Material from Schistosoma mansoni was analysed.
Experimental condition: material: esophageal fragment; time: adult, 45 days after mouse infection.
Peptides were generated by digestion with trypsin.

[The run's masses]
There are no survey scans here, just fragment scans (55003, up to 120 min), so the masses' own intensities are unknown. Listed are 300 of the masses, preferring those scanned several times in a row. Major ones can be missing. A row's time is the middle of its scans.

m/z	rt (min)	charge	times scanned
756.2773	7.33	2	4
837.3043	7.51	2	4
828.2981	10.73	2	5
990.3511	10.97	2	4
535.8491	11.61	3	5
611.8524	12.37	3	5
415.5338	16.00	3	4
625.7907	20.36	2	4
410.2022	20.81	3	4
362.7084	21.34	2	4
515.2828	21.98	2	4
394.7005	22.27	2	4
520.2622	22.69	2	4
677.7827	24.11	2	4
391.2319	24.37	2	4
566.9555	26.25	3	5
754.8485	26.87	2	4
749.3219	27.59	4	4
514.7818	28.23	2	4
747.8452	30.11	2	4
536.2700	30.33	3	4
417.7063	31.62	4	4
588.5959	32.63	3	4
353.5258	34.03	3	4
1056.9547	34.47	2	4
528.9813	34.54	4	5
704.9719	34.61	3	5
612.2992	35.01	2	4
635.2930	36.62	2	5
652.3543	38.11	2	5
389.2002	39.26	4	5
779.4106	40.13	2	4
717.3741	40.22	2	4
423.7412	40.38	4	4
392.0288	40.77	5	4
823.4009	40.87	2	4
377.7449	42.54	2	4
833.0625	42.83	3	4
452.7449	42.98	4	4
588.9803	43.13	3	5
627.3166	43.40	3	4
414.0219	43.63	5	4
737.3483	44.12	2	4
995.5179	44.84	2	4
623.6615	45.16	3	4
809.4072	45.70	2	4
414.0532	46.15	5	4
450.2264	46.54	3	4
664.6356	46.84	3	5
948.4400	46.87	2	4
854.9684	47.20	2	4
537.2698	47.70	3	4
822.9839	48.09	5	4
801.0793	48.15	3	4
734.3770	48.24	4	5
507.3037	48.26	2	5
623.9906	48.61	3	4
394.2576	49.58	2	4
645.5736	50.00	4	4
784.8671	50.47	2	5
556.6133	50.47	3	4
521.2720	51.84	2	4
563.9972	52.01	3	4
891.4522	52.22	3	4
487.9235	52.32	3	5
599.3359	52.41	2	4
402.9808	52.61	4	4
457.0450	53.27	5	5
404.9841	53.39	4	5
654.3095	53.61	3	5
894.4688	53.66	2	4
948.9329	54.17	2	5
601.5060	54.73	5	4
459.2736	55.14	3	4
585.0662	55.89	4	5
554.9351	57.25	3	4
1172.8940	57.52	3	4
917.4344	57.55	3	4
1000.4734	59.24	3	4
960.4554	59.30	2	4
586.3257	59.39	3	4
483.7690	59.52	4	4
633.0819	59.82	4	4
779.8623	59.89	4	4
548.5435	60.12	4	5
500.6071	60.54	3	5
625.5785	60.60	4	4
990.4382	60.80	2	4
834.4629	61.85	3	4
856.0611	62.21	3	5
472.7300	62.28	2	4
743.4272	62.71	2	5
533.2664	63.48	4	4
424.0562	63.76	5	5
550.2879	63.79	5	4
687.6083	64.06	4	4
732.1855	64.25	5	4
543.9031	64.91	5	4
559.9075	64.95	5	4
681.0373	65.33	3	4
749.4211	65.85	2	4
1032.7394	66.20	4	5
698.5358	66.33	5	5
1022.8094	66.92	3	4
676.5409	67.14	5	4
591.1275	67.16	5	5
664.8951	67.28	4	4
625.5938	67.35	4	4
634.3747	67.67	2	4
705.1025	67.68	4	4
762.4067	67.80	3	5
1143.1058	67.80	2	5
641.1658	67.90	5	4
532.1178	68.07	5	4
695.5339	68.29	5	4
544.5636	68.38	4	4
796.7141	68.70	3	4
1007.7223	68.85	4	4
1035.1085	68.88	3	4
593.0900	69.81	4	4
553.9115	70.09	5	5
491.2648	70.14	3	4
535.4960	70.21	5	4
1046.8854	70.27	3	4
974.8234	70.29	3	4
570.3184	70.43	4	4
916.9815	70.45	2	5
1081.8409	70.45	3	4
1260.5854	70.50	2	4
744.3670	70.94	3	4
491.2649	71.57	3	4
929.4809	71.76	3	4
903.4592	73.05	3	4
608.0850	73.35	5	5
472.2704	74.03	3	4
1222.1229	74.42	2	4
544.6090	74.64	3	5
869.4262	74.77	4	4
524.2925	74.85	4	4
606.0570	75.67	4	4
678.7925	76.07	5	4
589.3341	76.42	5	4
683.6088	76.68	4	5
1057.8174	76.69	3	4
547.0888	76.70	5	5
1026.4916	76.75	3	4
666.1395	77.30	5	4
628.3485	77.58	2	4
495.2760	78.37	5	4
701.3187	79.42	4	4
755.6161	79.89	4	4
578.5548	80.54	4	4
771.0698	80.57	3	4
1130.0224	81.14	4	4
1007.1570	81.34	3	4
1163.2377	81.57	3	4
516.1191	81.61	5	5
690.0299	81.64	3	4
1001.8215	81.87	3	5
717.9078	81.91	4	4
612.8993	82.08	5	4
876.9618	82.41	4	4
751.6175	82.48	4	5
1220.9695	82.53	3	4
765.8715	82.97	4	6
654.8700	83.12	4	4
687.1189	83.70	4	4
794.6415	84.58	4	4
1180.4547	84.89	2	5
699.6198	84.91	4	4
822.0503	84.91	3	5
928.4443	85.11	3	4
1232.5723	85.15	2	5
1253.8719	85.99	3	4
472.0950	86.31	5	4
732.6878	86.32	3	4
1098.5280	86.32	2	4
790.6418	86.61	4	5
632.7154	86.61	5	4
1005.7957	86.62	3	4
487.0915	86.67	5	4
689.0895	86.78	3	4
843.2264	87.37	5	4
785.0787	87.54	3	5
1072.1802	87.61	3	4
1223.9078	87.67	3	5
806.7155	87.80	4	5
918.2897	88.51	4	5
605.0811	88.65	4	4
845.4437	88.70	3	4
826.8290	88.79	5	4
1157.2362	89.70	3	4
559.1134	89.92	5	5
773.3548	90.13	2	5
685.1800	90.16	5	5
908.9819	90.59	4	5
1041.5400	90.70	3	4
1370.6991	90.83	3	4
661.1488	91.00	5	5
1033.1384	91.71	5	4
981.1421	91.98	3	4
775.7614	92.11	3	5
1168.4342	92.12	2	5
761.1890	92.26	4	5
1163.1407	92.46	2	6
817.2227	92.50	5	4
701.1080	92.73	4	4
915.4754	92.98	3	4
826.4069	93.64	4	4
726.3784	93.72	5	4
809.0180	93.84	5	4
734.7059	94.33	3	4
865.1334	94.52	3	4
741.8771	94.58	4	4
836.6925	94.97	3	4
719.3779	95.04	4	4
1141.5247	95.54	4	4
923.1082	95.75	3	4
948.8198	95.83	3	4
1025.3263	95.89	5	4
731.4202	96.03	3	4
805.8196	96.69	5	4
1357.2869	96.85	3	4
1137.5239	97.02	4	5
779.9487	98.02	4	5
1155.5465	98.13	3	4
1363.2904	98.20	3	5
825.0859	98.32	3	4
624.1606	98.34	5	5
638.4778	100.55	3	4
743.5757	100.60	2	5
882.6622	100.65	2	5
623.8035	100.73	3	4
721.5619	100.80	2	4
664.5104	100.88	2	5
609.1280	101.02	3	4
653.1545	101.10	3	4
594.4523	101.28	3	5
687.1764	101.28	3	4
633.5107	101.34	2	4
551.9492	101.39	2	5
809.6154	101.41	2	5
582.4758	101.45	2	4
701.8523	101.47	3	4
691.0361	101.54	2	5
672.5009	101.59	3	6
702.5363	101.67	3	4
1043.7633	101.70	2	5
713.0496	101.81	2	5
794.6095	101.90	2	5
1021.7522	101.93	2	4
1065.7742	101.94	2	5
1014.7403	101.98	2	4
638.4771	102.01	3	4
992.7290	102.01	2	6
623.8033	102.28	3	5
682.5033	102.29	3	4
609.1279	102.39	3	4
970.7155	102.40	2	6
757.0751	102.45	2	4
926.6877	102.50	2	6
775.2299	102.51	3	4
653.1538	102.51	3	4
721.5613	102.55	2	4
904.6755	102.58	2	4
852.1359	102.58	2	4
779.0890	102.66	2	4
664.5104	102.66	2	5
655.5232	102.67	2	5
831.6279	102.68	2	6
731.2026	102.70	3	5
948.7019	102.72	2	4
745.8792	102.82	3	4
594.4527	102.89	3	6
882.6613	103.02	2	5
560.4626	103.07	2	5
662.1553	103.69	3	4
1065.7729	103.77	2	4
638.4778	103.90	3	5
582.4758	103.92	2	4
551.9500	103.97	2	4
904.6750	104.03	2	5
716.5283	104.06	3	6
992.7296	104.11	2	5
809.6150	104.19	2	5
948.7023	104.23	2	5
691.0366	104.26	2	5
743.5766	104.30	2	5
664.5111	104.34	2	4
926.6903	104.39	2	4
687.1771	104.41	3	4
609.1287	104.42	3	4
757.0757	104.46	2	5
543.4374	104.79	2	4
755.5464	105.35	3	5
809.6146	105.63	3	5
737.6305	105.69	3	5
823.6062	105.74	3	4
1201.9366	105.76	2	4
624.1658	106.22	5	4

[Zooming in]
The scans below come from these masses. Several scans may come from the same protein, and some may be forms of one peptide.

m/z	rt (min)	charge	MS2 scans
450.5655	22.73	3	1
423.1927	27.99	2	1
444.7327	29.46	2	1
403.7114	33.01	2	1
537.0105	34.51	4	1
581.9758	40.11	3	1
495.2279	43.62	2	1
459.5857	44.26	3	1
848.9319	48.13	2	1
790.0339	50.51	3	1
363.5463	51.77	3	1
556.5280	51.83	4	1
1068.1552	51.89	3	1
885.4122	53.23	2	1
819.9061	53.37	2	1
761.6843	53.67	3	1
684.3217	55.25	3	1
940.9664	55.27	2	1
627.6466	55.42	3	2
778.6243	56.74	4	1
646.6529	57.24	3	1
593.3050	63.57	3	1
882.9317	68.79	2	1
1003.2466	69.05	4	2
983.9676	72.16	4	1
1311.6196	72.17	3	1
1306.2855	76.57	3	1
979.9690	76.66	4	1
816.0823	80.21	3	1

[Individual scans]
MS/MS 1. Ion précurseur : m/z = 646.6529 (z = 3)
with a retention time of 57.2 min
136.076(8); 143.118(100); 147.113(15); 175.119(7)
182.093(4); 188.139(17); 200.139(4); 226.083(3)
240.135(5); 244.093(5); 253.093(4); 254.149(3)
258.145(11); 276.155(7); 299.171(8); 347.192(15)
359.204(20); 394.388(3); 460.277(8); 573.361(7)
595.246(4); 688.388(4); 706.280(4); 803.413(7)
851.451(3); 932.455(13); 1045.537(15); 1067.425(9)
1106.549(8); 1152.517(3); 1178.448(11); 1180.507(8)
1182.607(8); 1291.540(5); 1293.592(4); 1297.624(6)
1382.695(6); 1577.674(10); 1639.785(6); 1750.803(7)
Call: [Carbamidomethyl]-LQNEVDHLEDDLLAEK (prob. 70%)
Protein: Tropomyosin-1 (P42637), if the peptide is right
Annotated peaks:
ion	m/z
a1	143.118
y1	147.113
internal NE-18	226.083
internal NE	244.093
internal DH	253.093
y2-18	258.145
y2	276.155
b2	299.171
y3	347.192
y4	460.277
y5	573.361
y6	688.388
y7	803.413
y8	932.455
y9	1045.537
y10	1182.607
y11	1297.624
y14	1639.785
y15-17	1750.803

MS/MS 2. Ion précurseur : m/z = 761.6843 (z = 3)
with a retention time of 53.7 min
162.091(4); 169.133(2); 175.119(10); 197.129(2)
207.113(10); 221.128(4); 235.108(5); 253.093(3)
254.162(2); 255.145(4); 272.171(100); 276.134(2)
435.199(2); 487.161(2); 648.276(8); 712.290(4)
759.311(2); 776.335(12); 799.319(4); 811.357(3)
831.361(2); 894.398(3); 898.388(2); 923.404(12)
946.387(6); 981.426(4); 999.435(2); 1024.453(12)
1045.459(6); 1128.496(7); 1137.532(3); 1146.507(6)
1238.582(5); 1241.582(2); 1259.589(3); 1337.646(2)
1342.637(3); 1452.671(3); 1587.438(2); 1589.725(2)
Call: FSGSDSIHDVTLTFQC[Carbamidomethyl]TDPR (prob. 99%)
Protein: SPRY domain containing protein (A0A3Q0KUE6)
Annotated peaks:
ion	m/z
y1	175.119
a2	207.113
b2	235.108
internal HD	253.093
y2-18	254.162
y2-17	255.145
y2	272.171
internal FQ	276.134
y5	648.276
y6-17	759.311
y6	776.335
b8	831.361
y7	923.404
b9	946.387
y8	1024.453
b10	1045.459
b11-18	1128.496
y9	1137.532
b11	1146.507
y10	1238.582
b12-18	1241.582
b12	1259.589
y11	1337.646
b13-18	1342.637
y12	1452.671
y13	1589.725

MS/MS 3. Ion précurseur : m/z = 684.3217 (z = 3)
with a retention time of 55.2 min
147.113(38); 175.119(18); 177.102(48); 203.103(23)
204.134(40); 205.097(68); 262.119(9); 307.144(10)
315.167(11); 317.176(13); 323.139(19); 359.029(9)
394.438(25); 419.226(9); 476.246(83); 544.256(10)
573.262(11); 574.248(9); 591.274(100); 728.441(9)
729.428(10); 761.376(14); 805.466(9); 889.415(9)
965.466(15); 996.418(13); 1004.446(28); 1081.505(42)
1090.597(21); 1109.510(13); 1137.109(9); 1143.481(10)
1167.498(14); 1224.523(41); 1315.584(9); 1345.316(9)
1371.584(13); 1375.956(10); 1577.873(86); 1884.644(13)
Call: FGFGYGADRDGFGIN[Deamidated]GSQGK (prob. 90%)
Protein: SPRY domain containing protein (A0A3Q0KUE6)
Annotated peaks:
ion	m/z
y1	147.113
a2	177.102
y2	204.134
b2	205.097
internal GFG	262.119
y3-17	315.167
y4	419.226
y5	476.246
y6-18	573.262
y6-17	574.248
y6	591.274
y8	761.376
y10	965.466
b11	1143.481

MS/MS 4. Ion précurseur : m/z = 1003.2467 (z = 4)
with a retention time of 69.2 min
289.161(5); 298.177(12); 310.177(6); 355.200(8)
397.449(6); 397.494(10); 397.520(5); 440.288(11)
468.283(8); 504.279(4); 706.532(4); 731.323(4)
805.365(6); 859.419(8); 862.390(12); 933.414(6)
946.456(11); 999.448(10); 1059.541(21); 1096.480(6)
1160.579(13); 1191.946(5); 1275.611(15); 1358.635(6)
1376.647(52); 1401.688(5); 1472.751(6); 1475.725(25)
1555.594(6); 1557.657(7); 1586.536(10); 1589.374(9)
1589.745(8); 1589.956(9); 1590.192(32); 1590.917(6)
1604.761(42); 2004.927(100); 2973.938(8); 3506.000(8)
Call: TLPISGLPNDHQNVQYLEDGTIEVTDTLSKEEYYK (prob. 90%)
Protein: SPRY domain containing protein (A0A3Q0KUE6)
Annotated peaks:
ion	m/z
internal PIS	298.177
y2	310.177
internal PISG	355.200
internal PISGL	468.283
internal VQYL	504.279
y5	731.323
y6	859.419
y7	946.456
y8	1059.541
y9	1160.579
y10	1275.611
y11-18	1358.635
y11	1376.647
y12	1475.725
y13	1604.761

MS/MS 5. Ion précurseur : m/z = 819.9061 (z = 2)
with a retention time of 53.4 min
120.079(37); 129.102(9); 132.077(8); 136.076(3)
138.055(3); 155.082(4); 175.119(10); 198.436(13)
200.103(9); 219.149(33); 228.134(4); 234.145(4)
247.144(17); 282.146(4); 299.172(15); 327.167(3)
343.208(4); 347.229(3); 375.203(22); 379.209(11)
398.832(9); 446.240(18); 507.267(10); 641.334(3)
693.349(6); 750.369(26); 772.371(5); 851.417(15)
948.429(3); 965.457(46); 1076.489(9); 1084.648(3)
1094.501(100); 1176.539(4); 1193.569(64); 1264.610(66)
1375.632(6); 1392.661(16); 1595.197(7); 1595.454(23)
Call: FVQAVENTGWQGFR (prob. 99%)
Protein: SPRY domain containing protein (A0A3Q0KUE6)
Annotated peaks:
ion	m/z
Imm-F	120.079
y1	175.119
internal QA	200.103
a2	219.149
internal VQ	228.134
b2	247.144
internal VQA	299.172
b3	375.203
y3	379.209
b4	446.240
y4	507.267
y5	693.349
y6	750.369
y7	851.417
y8-17	948.429
y8	965.457
y9-18	1076.489
y9	1094.501
y10-17	1176.539
y10	1193.569
y11	1264.610
y12-17	1375.632
y12	1392.661

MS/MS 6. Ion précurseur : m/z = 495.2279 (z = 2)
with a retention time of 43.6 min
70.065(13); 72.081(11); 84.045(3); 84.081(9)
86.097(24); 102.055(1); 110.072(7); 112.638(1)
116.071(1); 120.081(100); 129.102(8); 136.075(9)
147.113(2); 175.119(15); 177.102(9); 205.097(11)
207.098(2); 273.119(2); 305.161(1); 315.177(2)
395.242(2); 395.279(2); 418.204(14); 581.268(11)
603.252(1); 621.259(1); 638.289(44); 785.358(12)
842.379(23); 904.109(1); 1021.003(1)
Call: FGFGYGADR (prob. 99%)
Protein: SPRY domain containing protein (A0A3Q0KUE6)
Annotated peaks:
ion	m/z
Imm-F	120.081
Imm-Y	136.075
y1	175.119
a2	177.102
b2	205.097
y2-17	273.119
y4	418.204
y5	581.268
y6-17	621.259
y6	638.289
y7	785.358
y8	842.379

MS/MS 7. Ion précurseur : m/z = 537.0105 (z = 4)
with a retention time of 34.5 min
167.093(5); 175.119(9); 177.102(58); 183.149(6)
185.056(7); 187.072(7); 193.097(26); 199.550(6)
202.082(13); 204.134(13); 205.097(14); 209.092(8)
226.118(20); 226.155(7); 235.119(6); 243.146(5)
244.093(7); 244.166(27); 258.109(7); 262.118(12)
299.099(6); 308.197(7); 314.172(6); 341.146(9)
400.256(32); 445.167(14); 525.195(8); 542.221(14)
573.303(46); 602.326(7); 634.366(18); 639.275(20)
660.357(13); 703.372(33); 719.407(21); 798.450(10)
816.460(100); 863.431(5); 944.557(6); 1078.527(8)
Call: GFGYGADKTGIGSADNPHPVGK (prob. 85%)
Protein: SPRY domain containing protein (A0A3Q0KUE6)
Annotated peaks:
ion	m/z
a2	177.102
y2	204.134
b2	205.097
internal GAD	244.093
b3	262.118
y4	400.256
y6	634.366
y8	863.431
y11	1078.527
Likely also present: SNNEPPLSTFNKPPYSKPK (4+, m/z 537.03): b2 202.082, y2 244.166, b4 445.167, b5 542.221, b6 639.275, y6 719.407, y7 816.460, y8 944.557

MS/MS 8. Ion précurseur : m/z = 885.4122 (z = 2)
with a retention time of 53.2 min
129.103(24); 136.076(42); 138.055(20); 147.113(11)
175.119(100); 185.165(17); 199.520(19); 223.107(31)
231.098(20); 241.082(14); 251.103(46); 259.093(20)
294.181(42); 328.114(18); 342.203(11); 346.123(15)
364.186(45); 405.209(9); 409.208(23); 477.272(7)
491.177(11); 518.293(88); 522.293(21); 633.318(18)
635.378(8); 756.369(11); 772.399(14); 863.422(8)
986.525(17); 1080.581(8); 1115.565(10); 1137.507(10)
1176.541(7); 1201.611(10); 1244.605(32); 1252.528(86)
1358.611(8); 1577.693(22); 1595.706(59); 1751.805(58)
Call: EESYEETIRDLTER (prob. 90%)
Protein: Tropomyosin-1 (P42637)
Annotated peaks:
ion	m/z
Imm-Y	136.076
y1	175.119
internal SY-28	223.107
a2	231.098
b2-18	241.082
internal SY	251.103
b2	259.093
b3-18	328.114
b3	346.123
y3	405.209
b4-18	491.177
y4	518.293
y5	633.318
y12(2+)	756.369
y6-17	772.399
y8-17	986.525
y9-17	1115.565
b9	1137.507
y10-17	1244.605
b10	1252.528
b13-18	1577.693
b13	1595.706

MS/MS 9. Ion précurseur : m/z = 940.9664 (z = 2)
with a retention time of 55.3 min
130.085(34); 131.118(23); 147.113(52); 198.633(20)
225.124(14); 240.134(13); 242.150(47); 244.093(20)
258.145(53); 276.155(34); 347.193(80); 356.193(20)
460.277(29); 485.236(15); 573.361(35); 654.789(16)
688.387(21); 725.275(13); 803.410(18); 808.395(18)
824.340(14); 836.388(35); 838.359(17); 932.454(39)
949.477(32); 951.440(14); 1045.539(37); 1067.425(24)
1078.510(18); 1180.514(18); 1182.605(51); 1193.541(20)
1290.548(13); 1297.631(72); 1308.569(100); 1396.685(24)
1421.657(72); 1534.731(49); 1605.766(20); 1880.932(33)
Call: LQNEVDHLEDDLLAEK (prob. 99%)
Protein: Tropomyosin-1 (P42637)
Annotated peaks:
ion	m/z
y1-17	130.085
y1	147.113
b2-17	225.124
b2	242.150
internal NE	244.093
y2-18	258.145
y2	276.155
y3	347.193
b3	356.193
y4	460.277
b4	485.236
y5	573.361
b11(2+)	654.789
y6	688.387
y7	803.410
a7	808.395
b7	836.388
y8	932.454
b8	949.477
y9	1045.539
b9	1078.510
y10	1182.605
b10	1193.541
b11-18	1290.548
y11	1297.631
b11	1308.569
y12	1396.685
b12	1421.657
b13	1534.731
b14	1605.766
prec	1880.932

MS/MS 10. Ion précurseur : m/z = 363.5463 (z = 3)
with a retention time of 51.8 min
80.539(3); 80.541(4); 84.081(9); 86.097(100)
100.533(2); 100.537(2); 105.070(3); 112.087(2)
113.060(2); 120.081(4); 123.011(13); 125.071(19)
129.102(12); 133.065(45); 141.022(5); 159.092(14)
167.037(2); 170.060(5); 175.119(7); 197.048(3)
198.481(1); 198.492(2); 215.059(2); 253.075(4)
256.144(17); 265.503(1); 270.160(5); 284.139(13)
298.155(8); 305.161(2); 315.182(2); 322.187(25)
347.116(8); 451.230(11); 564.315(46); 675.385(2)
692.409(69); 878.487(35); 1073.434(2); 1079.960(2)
Call: IPWKLEFR (prob. 99%)
Protein: SPRY domain containing protein (A0A3Q0KUE6)
Annotated peaks:
ion	m/z
Imm-K-17	84.081
Imm-L/I	86.097
Imm-R-17	112.087
Imm-F	120.081
Imm-W	159.092
y1	175.119
internal PW-28	256.144
internal PW	284.139
y2-17	305.161
internal WK	315.182
y2	322.187
y3	451.230
y4	564.315
y5-17	675.385
y5	692.409
y6	878.487

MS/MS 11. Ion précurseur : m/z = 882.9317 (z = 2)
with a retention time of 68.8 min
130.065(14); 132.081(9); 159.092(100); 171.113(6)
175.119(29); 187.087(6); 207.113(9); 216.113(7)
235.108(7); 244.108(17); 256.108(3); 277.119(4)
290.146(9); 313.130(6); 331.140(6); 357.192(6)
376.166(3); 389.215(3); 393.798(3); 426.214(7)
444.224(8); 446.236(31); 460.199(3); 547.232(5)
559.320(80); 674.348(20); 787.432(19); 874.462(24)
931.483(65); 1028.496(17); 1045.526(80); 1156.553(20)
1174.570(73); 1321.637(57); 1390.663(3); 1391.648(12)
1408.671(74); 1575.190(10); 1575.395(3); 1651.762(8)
Call: IGWSFENGSLDLGVDR (prob. 99%)
Protein: SPRY domain containing protein (A0A3Q0KUE6)
Annotated peaks:
ion	m/z
Imm-W	159.092
b2	171.113
y1	175.119
internal SF-28	207.113
internal GW-28	216.113
internal SF	235.108
internal GW	244.108
internal FE	277.119
y2	290.146
internal GWS-18	313.130
internal GWS	331.140
b3	357.192
y3	389.215
b4-18	426.214
b4	444.224
y4	446.236
y5	559.320
y6	674.348
y7	787.432
y8	874.462
y9	931.483
y10-17	1028.496
y10	1045.526
y11-18	1156.553
y11	1174.570
y12	1321.637
y13-18	1390.663
y13-17	1391.648
y13	1408.671
y15	1651.762

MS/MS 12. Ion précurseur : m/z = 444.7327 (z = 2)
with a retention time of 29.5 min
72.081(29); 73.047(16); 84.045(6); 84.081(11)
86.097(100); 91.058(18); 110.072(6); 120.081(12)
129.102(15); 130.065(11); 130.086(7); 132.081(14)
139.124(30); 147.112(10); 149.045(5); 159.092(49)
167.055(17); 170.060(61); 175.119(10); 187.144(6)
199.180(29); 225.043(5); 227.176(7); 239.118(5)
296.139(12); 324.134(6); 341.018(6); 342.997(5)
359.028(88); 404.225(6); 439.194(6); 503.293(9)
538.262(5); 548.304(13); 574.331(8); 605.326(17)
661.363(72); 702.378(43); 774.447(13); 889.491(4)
Call: WPGSNTVK (prob. 99%)
Protein: SPRY domain containing protein (A0A3Q0KUE6)
Annotated peaks:
ion	m/z
Imm-V	72.081
Imm-K-17	84.081
y1-18	129.102
y1-17	130.086
y1	147.112
Imm-W	159.092
y5	548.304
y6	605.326
y7	702.378
Likely also present: ILSAVTQR (2+, m/z 444.27): y1 175.119, b2 227.176, y3 404.225, y4 503.293, y5 574.331, y6 661.363, y7 774.447

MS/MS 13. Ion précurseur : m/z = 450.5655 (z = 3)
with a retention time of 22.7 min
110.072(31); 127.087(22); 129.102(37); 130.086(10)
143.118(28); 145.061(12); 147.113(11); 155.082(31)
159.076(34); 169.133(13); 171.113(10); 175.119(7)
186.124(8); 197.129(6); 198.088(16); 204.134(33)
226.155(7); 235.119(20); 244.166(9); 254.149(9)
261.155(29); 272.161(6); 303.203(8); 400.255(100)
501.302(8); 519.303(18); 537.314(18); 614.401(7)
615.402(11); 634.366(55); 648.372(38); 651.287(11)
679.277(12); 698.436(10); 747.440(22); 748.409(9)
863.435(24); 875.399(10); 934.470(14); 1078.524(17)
Against scan 7, this peptide measures about 795.34 Da lighter. The peaks in common include that scan's y2, y4, y6, y8 and y11.
Call: TGIGSADNPHPVGK (prob. 99%)
Protein: SPRY domain containing protein (A0A3Q0KUE6)
Annotated peaks:
ion	m/z
Imm-H	110.072
y1-18	129.102
y1-17	130.086
internal GI-28	143.118
internal GS	145.061
y1	147.113
b2	159.076
internal PV-28	169.133
internal GI	171.113
y2-18	186.124
internal PV	197.129
y2	204.134
internal PH	235.119
a3	244.166
b3-18	254.149
b3	272.161
y3	303.203
y4	400.255
y5	537.314
y6	634.366
y7	748.409
y8	863.435
y9	934.470
y11	1078.524

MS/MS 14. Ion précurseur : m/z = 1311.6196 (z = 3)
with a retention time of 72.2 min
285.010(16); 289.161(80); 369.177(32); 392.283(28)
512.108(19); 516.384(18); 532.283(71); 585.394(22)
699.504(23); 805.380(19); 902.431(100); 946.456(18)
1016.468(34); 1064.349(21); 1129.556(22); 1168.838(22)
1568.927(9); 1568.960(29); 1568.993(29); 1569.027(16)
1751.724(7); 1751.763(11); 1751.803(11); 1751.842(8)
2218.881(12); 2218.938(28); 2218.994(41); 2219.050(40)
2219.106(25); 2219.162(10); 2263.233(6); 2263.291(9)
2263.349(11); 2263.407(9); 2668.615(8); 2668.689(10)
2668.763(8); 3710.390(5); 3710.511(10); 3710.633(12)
Call: FIYANNSIDYGM[Oxidation]PIVPGDVVGC[Carbamidomethyl]YLEINPSADKDNR (prob. 60%)
Protein: SPRY domain containing protein (A0A3Q0KUE6), if the peptide is right
Annotated peaks:
ion	m/z
y2	289.161
internal VPGD	369.177
y4	532.283
y7	805.380
y8	902.431
y9	1016.468
y10	1129.556
y15	1751.803
y20	2219.050

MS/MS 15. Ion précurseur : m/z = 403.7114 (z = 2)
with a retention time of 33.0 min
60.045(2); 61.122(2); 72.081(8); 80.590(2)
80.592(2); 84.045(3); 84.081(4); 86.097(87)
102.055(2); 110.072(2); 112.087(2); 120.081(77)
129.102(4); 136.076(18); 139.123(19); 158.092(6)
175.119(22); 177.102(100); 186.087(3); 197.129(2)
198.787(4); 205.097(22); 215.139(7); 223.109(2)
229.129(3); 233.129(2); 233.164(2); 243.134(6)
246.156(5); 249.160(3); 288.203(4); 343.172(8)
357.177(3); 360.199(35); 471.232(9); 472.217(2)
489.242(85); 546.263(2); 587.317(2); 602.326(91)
Call: GFLENAR (prob. 99%)
Protein: SPRY domain containing protein (A0A3Q0KUE6)
Annotated peaks:
ion	m/z
Imm-E-18	84.045
Imm-L/I	86.097
Imm-E	102.055
Imm-R-17	112.087
Imm-F	120.081
y1-17	158.092
y1	175.119
a2	177.102
internal NA	186.087
b2	205.097
internal LE-28	215.139
y2-17	229.129
internal LE	243.134
y2	246.156
y3-17	343.172
internal LEN	357.177
y3	360.199
y4-18	471.232
y4-17	472.217
y4	489.242
y5	602.326

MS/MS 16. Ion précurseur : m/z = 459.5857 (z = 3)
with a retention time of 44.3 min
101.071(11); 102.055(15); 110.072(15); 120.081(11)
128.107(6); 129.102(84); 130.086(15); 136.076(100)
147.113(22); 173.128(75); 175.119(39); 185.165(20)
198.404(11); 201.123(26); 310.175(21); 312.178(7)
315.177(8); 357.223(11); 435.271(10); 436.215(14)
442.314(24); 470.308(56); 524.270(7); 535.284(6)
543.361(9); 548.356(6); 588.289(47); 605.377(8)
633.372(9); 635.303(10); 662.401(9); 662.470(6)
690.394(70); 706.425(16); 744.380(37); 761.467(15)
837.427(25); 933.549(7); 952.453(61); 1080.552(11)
Call: RLSLYGVEFHR (prob. 99%)
Protein: SPRY domain containing protein (A0A3Q0KUE6)
Annotated peaks:
ion	m/z
Imm-E	102.055
Imm-H	110.072
Imm-F	120.081
Imm-Y	136.076
y1	175.119
y2	312.178
b3	357.223
a4	442.314
b4	470.308
y4	588.289
a5	605.377
b5	633.372
a6	662.401
b6	690.394
y6	744.380
Likely also present: SIPKDC[Carbamidomethyl]ELIFR (3+, m/z 459.91): b2 201.123, y3 435.271, y4 548.356, y6 837.427, y7 952.453, y8 1080.552

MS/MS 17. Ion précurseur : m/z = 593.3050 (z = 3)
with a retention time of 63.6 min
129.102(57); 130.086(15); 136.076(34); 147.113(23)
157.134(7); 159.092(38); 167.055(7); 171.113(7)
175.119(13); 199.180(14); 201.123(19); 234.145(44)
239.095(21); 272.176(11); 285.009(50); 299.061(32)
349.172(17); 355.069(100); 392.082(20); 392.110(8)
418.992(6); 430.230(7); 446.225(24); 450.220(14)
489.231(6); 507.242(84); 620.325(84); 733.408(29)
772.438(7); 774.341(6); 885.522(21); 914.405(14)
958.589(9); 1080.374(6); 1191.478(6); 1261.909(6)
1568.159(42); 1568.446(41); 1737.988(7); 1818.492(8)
Call: LGWSTNDASLILGTDSK (prob. 99%)
Protein: SPRY domain containing protein (A0A3Q0KUE6)
Annotated peaks:
ion	m/z
y1-18	129.102
y1-17	130.086
y1	147.113
Imm-W	159.092
b2	171.113
y2	234.145
y3	349.172
y4	450.220
y5-18	489.231
y5	507.242
y6	620.325
y7	733.408
b7	774.341
b9-18	914.405

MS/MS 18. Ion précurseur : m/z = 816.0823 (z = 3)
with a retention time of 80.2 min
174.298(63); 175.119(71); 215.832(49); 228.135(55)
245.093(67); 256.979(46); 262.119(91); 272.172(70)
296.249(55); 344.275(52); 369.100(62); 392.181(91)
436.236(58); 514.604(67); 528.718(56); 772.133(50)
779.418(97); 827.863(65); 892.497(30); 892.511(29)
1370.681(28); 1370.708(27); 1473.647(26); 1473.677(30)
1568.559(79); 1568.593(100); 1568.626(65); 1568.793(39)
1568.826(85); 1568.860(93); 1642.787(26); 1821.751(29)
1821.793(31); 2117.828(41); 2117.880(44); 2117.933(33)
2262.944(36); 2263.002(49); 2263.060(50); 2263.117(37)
Call: no peptide assigned

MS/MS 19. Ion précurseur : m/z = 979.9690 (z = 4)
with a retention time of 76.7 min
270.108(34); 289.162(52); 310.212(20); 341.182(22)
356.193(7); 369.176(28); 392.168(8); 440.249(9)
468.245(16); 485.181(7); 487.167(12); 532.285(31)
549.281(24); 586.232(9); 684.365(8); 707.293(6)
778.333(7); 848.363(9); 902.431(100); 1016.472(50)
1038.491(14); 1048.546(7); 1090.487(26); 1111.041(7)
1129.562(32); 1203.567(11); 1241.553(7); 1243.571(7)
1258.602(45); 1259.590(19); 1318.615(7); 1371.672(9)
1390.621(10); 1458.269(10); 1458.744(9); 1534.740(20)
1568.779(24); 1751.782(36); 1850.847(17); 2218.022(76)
Call: FIYANNSIDYGMPIVPGDVVGC[Carbamidomethyl]YLEINPSADKDNR (prob. 90%)
Protein: SPRY domain containing protein (A0A3Q0KUE6)
Annotated peaks:
ion	m/z
internal PGD	270.108
y2	289.162
internal PIV	310.212
internal VPGD	369.176
internal PGDVV	468.245
y4	532.285
y8	902.431
y9	1016.472
b9	1038.491
y10	1129.562
b11-17	1241.553
y11	1258.602
y12	1371.672
y13	1534.740
y15	1751.782
y16	1850.847

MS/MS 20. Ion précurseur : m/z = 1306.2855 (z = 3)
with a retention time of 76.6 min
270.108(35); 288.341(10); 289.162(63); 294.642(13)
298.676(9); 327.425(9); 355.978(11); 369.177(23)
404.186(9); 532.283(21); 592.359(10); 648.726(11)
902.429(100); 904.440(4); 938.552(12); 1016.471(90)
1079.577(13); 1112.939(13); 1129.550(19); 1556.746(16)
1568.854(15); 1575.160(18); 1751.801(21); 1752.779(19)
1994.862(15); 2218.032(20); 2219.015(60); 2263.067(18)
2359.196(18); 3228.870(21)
The same neutral mass as scan 19, in a different charge state and at about the same time. Shared peaks include scan 19's y2, y4, y8, y9, y10 and y15.
Call: FIYANNSIDYGMPIVPGDVVGC[Carbamidomethyl]YLEINPSADKDNR (prob. 60%)
Protein: SPRY domain containing protein (A0A3Q0KUE6), if the peptide is right
Annotated peaks:
ion	m/z
internal PGD	270.108
y2	289.162
internal VPGD	369.177
y3	404.186
y4	532.283
y8	902.429
y9	1016.471
y10	1129.550
y15	1751.801
y20	2219.015

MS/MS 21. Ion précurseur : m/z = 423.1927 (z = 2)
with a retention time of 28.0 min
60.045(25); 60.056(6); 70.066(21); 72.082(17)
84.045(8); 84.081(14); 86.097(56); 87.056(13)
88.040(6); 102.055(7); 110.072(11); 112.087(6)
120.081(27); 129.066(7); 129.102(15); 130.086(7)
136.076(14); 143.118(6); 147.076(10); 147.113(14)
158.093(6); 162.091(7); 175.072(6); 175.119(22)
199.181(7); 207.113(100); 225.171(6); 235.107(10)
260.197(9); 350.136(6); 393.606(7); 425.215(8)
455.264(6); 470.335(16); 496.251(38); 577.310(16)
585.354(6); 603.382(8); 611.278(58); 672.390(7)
Call: SFDAYSR (prob. 98%)
Protein: SPRY domain containing protein (A0A3Q0KUE6)
Annotated peaks:
ion	m/z
a1	60.045
Imm-D	88.040
Imm-R-17	112.087
Imm-F	120.081
Imm-Y	136.076
y1-17	158.093
y1	175.119
a2	207.113
b2	235.107
b3	350.136
y3	425.215
y4	496.251
y5	611.278

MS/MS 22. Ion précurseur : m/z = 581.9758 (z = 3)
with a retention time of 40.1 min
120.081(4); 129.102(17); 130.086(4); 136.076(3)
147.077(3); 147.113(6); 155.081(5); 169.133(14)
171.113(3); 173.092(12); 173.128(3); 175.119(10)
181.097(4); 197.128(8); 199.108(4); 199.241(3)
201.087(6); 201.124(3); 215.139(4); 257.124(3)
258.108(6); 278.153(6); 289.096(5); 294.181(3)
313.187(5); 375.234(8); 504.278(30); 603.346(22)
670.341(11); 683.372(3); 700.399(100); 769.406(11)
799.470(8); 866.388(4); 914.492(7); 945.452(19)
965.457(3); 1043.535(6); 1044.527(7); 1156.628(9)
Call: SSTPSKLEDVPVESIR (prob. 99%)
Protein: SPRY domain containing protein (A0A3Q0KUE6)
Annotated peaks:
ion	m/z
a2	147.077
internal VP-28	169.133
internal TP-28	171.113
internal SI-28	173.128
y1	175.119
internal TP-18	181.097
internal VP	197.128
internal TP	199.108
internal SI	201.124
b3-18	258.108
internal PSK	313.187
y3	375.234
y4	504.278
y5	603.346
internal PSKLED	670.341
b7-18	683.372
y6	700.399
y7	799.470
y8	914.492
b9	945.452
y9	1043.535
b10	1044.527
y10	1156.628

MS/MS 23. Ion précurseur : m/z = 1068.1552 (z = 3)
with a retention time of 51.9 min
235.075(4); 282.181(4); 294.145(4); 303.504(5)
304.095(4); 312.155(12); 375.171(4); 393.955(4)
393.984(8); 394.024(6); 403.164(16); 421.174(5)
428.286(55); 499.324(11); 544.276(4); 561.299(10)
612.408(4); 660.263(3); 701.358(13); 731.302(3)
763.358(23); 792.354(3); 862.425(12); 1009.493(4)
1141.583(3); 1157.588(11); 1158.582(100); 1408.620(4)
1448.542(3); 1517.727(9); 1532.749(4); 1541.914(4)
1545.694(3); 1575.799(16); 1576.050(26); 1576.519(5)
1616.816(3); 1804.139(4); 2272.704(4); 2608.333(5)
Call: EISLNSVSDTYGHSTIM[Oxidation]NNNFVSDSNNVK (prob. 60%)
Protein: SPRY domain containing protein (A0A3Q0KUE6), if the peptide is right
Annotated peaks:
ion	m/z
b3-18	312.155
y5-17	544.276
y5	561.299
y7	763.358
y8	862.425
y9	1009.493

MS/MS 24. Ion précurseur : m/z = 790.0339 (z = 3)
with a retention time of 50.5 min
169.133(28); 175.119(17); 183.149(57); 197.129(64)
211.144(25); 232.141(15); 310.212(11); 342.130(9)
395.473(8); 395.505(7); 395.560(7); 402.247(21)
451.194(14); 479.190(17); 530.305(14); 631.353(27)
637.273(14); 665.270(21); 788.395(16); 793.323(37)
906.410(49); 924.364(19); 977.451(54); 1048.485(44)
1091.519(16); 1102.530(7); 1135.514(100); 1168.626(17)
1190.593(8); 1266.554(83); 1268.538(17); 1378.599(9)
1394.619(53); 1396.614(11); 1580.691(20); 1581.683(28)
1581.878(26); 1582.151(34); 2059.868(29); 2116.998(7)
Call: VPLPEDHWQMSAADC[Carbamidomethyl]TQGLGR (prob. 99%)
Protein: SPRY domain containing protein (A0A3Q0KUE6)
Annotated peaks:
ion	m/z
a2	169.133
y1	175.119
internal PL-28	183.149
b2	197.129
internal PL	211.144
y2	232.141
b3	310.212
internal PED	342.130
y4	402.247
internal PEDH	479.190
y5	530.305
y6	631.353
internal PEDHW	665.270
b7	788.395
internal PEDHWQ	793.323
y8	906.410
y9	977.451
y10	1048.485
b9	1102.530
y11	1135.514
y12	1266.554
y13	1394.619
y14	1580.691
y14 M+1	1581.683

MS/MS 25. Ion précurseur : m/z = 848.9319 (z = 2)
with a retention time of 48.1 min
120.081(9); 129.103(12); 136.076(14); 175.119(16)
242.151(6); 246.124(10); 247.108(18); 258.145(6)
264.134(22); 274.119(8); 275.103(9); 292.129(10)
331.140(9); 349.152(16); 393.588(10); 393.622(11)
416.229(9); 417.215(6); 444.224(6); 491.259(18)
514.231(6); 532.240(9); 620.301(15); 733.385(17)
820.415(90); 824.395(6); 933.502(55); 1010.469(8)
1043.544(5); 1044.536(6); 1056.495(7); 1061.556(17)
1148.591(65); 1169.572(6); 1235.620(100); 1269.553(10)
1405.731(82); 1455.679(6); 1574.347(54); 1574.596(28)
Call: QYGLSSQLSLETSQR (prob. 99%)
Protein: SPRY domain containing protein (A0A3Q0KUE6)
Annotated peaks:
ion	m/z
Imm-Y	136.076
y1	175.119
internal QL	242.151
internal GLS	258.145
a2	264.134
b2-18	274.119
b2-17	275.103
b2	292.129
b3-18	331.140
b3	349.152
b4-18	444.224
y4	491.259
b5-17	532.240
y5	620.301
y6	733.385
y7	820.415
y8	933.502
y9-18	1043.544
y9-17	1044.536
y9	1061.556
y10	1148.591
y11	1235.620
y13	1405.731

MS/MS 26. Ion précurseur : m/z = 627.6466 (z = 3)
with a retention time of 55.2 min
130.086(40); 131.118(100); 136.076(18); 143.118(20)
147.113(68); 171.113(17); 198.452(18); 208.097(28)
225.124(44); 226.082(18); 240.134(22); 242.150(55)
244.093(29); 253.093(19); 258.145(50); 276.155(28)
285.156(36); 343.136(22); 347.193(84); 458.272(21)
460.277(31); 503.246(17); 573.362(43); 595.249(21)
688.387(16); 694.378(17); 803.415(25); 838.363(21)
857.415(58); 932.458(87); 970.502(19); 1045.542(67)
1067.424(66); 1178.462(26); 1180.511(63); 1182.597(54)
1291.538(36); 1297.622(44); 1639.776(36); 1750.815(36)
The same neutral mass as scan 9, at another charge and at about the same time. Recurring here: that scan's y4, y5, y6, y7, y8, y9, y10 and y11.
Call: LQNEVDHLEDDLLAEK (prob. 99%)
Protein: Tropomyosin-1 (P42637)
Annotated peaks:
ion	m/z
y1-17	130.086
y1	147.113
b2-17	225.124
internal NE-18	226.082
b2	242.150
internal NE	244.093
internal DH	253.093
y2-18	258.145
y2	276.155
y3	347.193
y4	460.277
y5	573.362
y6	688.387
y7	803.415
y8	932.458
y9	1045.542
y10	1182.597
b11-17	1291.538
y11	1297.622
y14	1639.776
y15-17	1750.815

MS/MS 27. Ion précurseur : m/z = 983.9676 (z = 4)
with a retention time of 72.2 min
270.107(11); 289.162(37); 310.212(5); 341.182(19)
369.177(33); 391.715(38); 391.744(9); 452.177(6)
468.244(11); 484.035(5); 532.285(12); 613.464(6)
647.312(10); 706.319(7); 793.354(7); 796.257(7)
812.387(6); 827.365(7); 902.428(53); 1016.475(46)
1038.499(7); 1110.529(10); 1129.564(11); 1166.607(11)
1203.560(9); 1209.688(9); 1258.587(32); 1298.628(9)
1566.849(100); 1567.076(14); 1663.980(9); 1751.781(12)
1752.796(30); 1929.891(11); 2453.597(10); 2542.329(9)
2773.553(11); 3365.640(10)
Compared with scan 19, the neutral mass is about 15.99 Da heavier. Recurring here: scan 19's b9, y2, y4, y8, y9, y10 and y15.
Call: FIYANNSIDYGM[Oxidation]PIVPGDVVGC[Carbamidomethyl]YLEINPSADKDNR (prob. 90%)
Protein: SPRY domain containing protein (A0A3Q0KUE6)
Annotated peaks:
ion	m/z
internal PGD	270.107
y2	289.162
internal PIV	310.212
internal VPGD	369.177
internal PGDVV	468.244
y4	532.285
y5	647.312
b6-17	706.319
b7-17	793.354
y8	902.428
y9	1016.475
b9	1038.499
y10	1129.564
b11	1258.587
y15	1751.781

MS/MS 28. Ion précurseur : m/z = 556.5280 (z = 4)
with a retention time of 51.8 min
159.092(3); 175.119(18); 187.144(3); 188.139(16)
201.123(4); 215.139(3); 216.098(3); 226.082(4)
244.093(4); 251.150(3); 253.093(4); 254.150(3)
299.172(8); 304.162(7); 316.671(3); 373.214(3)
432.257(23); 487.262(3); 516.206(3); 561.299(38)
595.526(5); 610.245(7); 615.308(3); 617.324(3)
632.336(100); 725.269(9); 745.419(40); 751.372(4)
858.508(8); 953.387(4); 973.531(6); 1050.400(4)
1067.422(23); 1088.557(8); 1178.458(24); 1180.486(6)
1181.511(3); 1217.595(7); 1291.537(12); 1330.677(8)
Call: [Carbamidomethyl]-LQNEVDHLEDDLLAEKER (prob. 70%)
Protein: Tropomyosin-1 (P42637), if the peptide is right
Annotated peaks:
ion	m/z
y1	175.119
internal NE-28	216.098
internal NE-18	226.082
internal NE	244.093
internal HL	251.150
internal DH	253.093
b2	299.172
y2	304.162
y5(2+)	316.671
y6(2+)	373.214
y3	432.257
y4	561.299
y5-17	615.308
y5	632.336
y6	745.419
y7	858.508
y8	973.531
y9	1088.557
y10	1217.595
y11	1330.677

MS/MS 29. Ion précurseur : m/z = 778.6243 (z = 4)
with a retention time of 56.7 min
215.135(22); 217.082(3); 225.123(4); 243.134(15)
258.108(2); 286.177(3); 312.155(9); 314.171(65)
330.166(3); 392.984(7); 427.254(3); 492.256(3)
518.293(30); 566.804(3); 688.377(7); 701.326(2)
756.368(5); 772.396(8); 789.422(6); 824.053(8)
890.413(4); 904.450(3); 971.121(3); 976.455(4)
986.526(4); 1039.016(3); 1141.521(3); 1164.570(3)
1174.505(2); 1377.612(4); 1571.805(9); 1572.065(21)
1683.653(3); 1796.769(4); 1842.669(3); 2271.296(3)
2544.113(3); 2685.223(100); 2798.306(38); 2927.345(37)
Call: ALEISEQESAQREESYEETIRDLTER (prob. 90%)
Protein: Tropomyosin-1 (P42637)
Annotated peaks:
ion	m/z
internal SE	217.082
internal LE-18	225.123
internal LE	243.134
internal EQ	258.108
a3	286.177
internal EIS-18	312.155
b3	314.171
internal EIS	330.166
b4	427.254
y4	518.293
y9(2+)	566.804
y12(2+)	756.368
y6-17	772.396
y6	789.422
y24(3+)	976.455
y8-17	986.526
y22	2685.223
y23	2798.306
y24	2927.345

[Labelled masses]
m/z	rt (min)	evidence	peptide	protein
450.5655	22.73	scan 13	TGIGSADNPHPVGK	SPRY domain containing protein (A0A3Q0KUE6)
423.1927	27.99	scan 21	SFDAYSR	SPRY domain containing protein (A0A3Q0KUE6)
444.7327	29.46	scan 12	WPGSNTVK	SPRY domain containing protein (A0A3Q0KUE6)
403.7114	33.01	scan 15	GFLENAR	SPRY domain containing protein (A0A3Q0KUE6)
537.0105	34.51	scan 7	GFGYGADKTGIGSADNPHPVGK	SPRY domain containing protein (A0A3Q0KUE6)
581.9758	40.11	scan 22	SSTPSKLEDVPVESIR	SPRY domain containing protein (A0A3Q0KUE6)
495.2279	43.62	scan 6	FGFGYGADR	SPRY domain containing protein (A0A3Q0KUE6)
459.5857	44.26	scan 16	RLSLYGVEFHR	SPRY domain containing protein (A0A3Q0KUE6)
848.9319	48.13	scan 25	QYGLSSQLSLETSQR	SPRY domain containing protein (A0A3Q0KUE6)
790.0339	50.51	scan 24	VPLPEDHWQMSAADC[Carbamidomethyl]TQGLGR	SPRY domain containing protein (A0A3Q0KUE6)
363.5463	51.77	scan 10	IPWKLEFR	SPRY domain containing protein (A0A3Q0KUE6)
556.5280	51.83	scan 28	[Carbamidomethyl]-LQNEVDHLEDDLLAEKER (uncertain)	Tropomyosin-1 (P42637), if the peptide is right
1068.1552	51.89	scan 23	EISLNSVSDTYGHSTIM[Oxidation]NNNFVSDSNNVK (uncertain)	SPRY domain containing protein (A0A3Q0KUE6), if the peptide is right
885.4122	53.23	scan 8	EESYEETIRDLTER	Tropomyosin-1 (P42637)
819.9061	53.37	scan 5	FVQAVENTGWQGFR	SPRY domain containing protein (A0A3Q0KUE6)
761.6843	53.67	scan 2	FSGSDSIHDVTLTFQC[Carbamidomethyl]TDPR	SPRY domain containing protein (A0A3Q0KUE6)
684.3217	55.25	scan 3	FGFGYGADRDGFGIN[Deamidated]GSQGK	SPRY domain containing protein (A0A3Q0KUE6)
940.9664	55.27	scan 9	LQNEVDHLEDDLLAEK	Tropomyosin-1 (P42637)
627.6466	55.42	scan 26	LQNEVDHLEDDLLAEK	Tropomyosin-1 (P42637)
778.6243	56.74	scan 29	ALEISEQESAQREESYEETIRDLTER	Tropomyosin-1 (P42637)
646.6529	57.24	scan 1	[Carbamidomethyl]-LQNEVDHLEDDLLAEK (uncertain)	Tropomyosin-1 (P42637), if the peptide is right
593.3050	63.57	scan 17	LGWSTNDASLILGTDSK	SPRY domain containing protein (A0A3Q0KUE6)
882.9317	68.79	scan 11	IGWSFENGSLDLGVDR	SPRY domain containing protein (A0A3Q0KUE6)
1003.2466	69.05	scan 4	TLPISGLPNDHQNVQYLEDGTIEVTDTLSKEEYYK	SPRY domain containing protein (A0A3Q0KUE6)
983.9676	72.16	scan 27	FIYANNSIDYGM[Oxidation]PIVPGDVVGC[Carbamidomethyl]YLEINPSADKDNR	SPRY domain containing protein (A0A3Q0KUE6)
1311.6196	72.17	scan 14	FIYANNSIDYGM[Oxidation]PIVPGDVVGC[Carbamidomethyl]YLEINPSADKDNR (uncertain)	SPRY domain containing protein (A0A3Q0KUE6), if the peptide is right
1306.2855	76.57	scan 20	FIYANNSIDYGMPIVPGDVVGC[Carbamidomethyl]YLEINPSADKDNR (uncertain)	SPRY domain containing protein (A0A3Q0KUE6), if the peptide is right
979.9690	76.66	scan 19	FIYANNSIDYGMPIVPGDVVGC[Carbamidomethyl]YLEINPSADKDNR	SPRY domain containing protein (A0A3Q0KUE6)
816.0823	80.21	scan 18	unassigned	-

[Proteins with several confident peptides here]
- Scans 2, 3, 4, 5, 6, 7, 10, 11, 12, 13, 15, 16, 17, 19, 21, 22, 24, 25 and 27: 18 peptides of SPRY domain containing protein (A0A3Q0KUE6). These scans cover residues 11-45, 61-75, 167-174, 277-294, 373-392, 436-442, 534-554, 598-671, 775-788, 814-849, 951-958 and 1012-1027 of its 1161 residues. Scans 14, 20 and 23 may belong here too.
- Scans 8, 9, 26 and 29: 3 peptides of Tropomyosin-1 (P42637). These scans cover residues 206-231 and 249-264 of its 284 residues. Scans 1 and 28 may belong here too.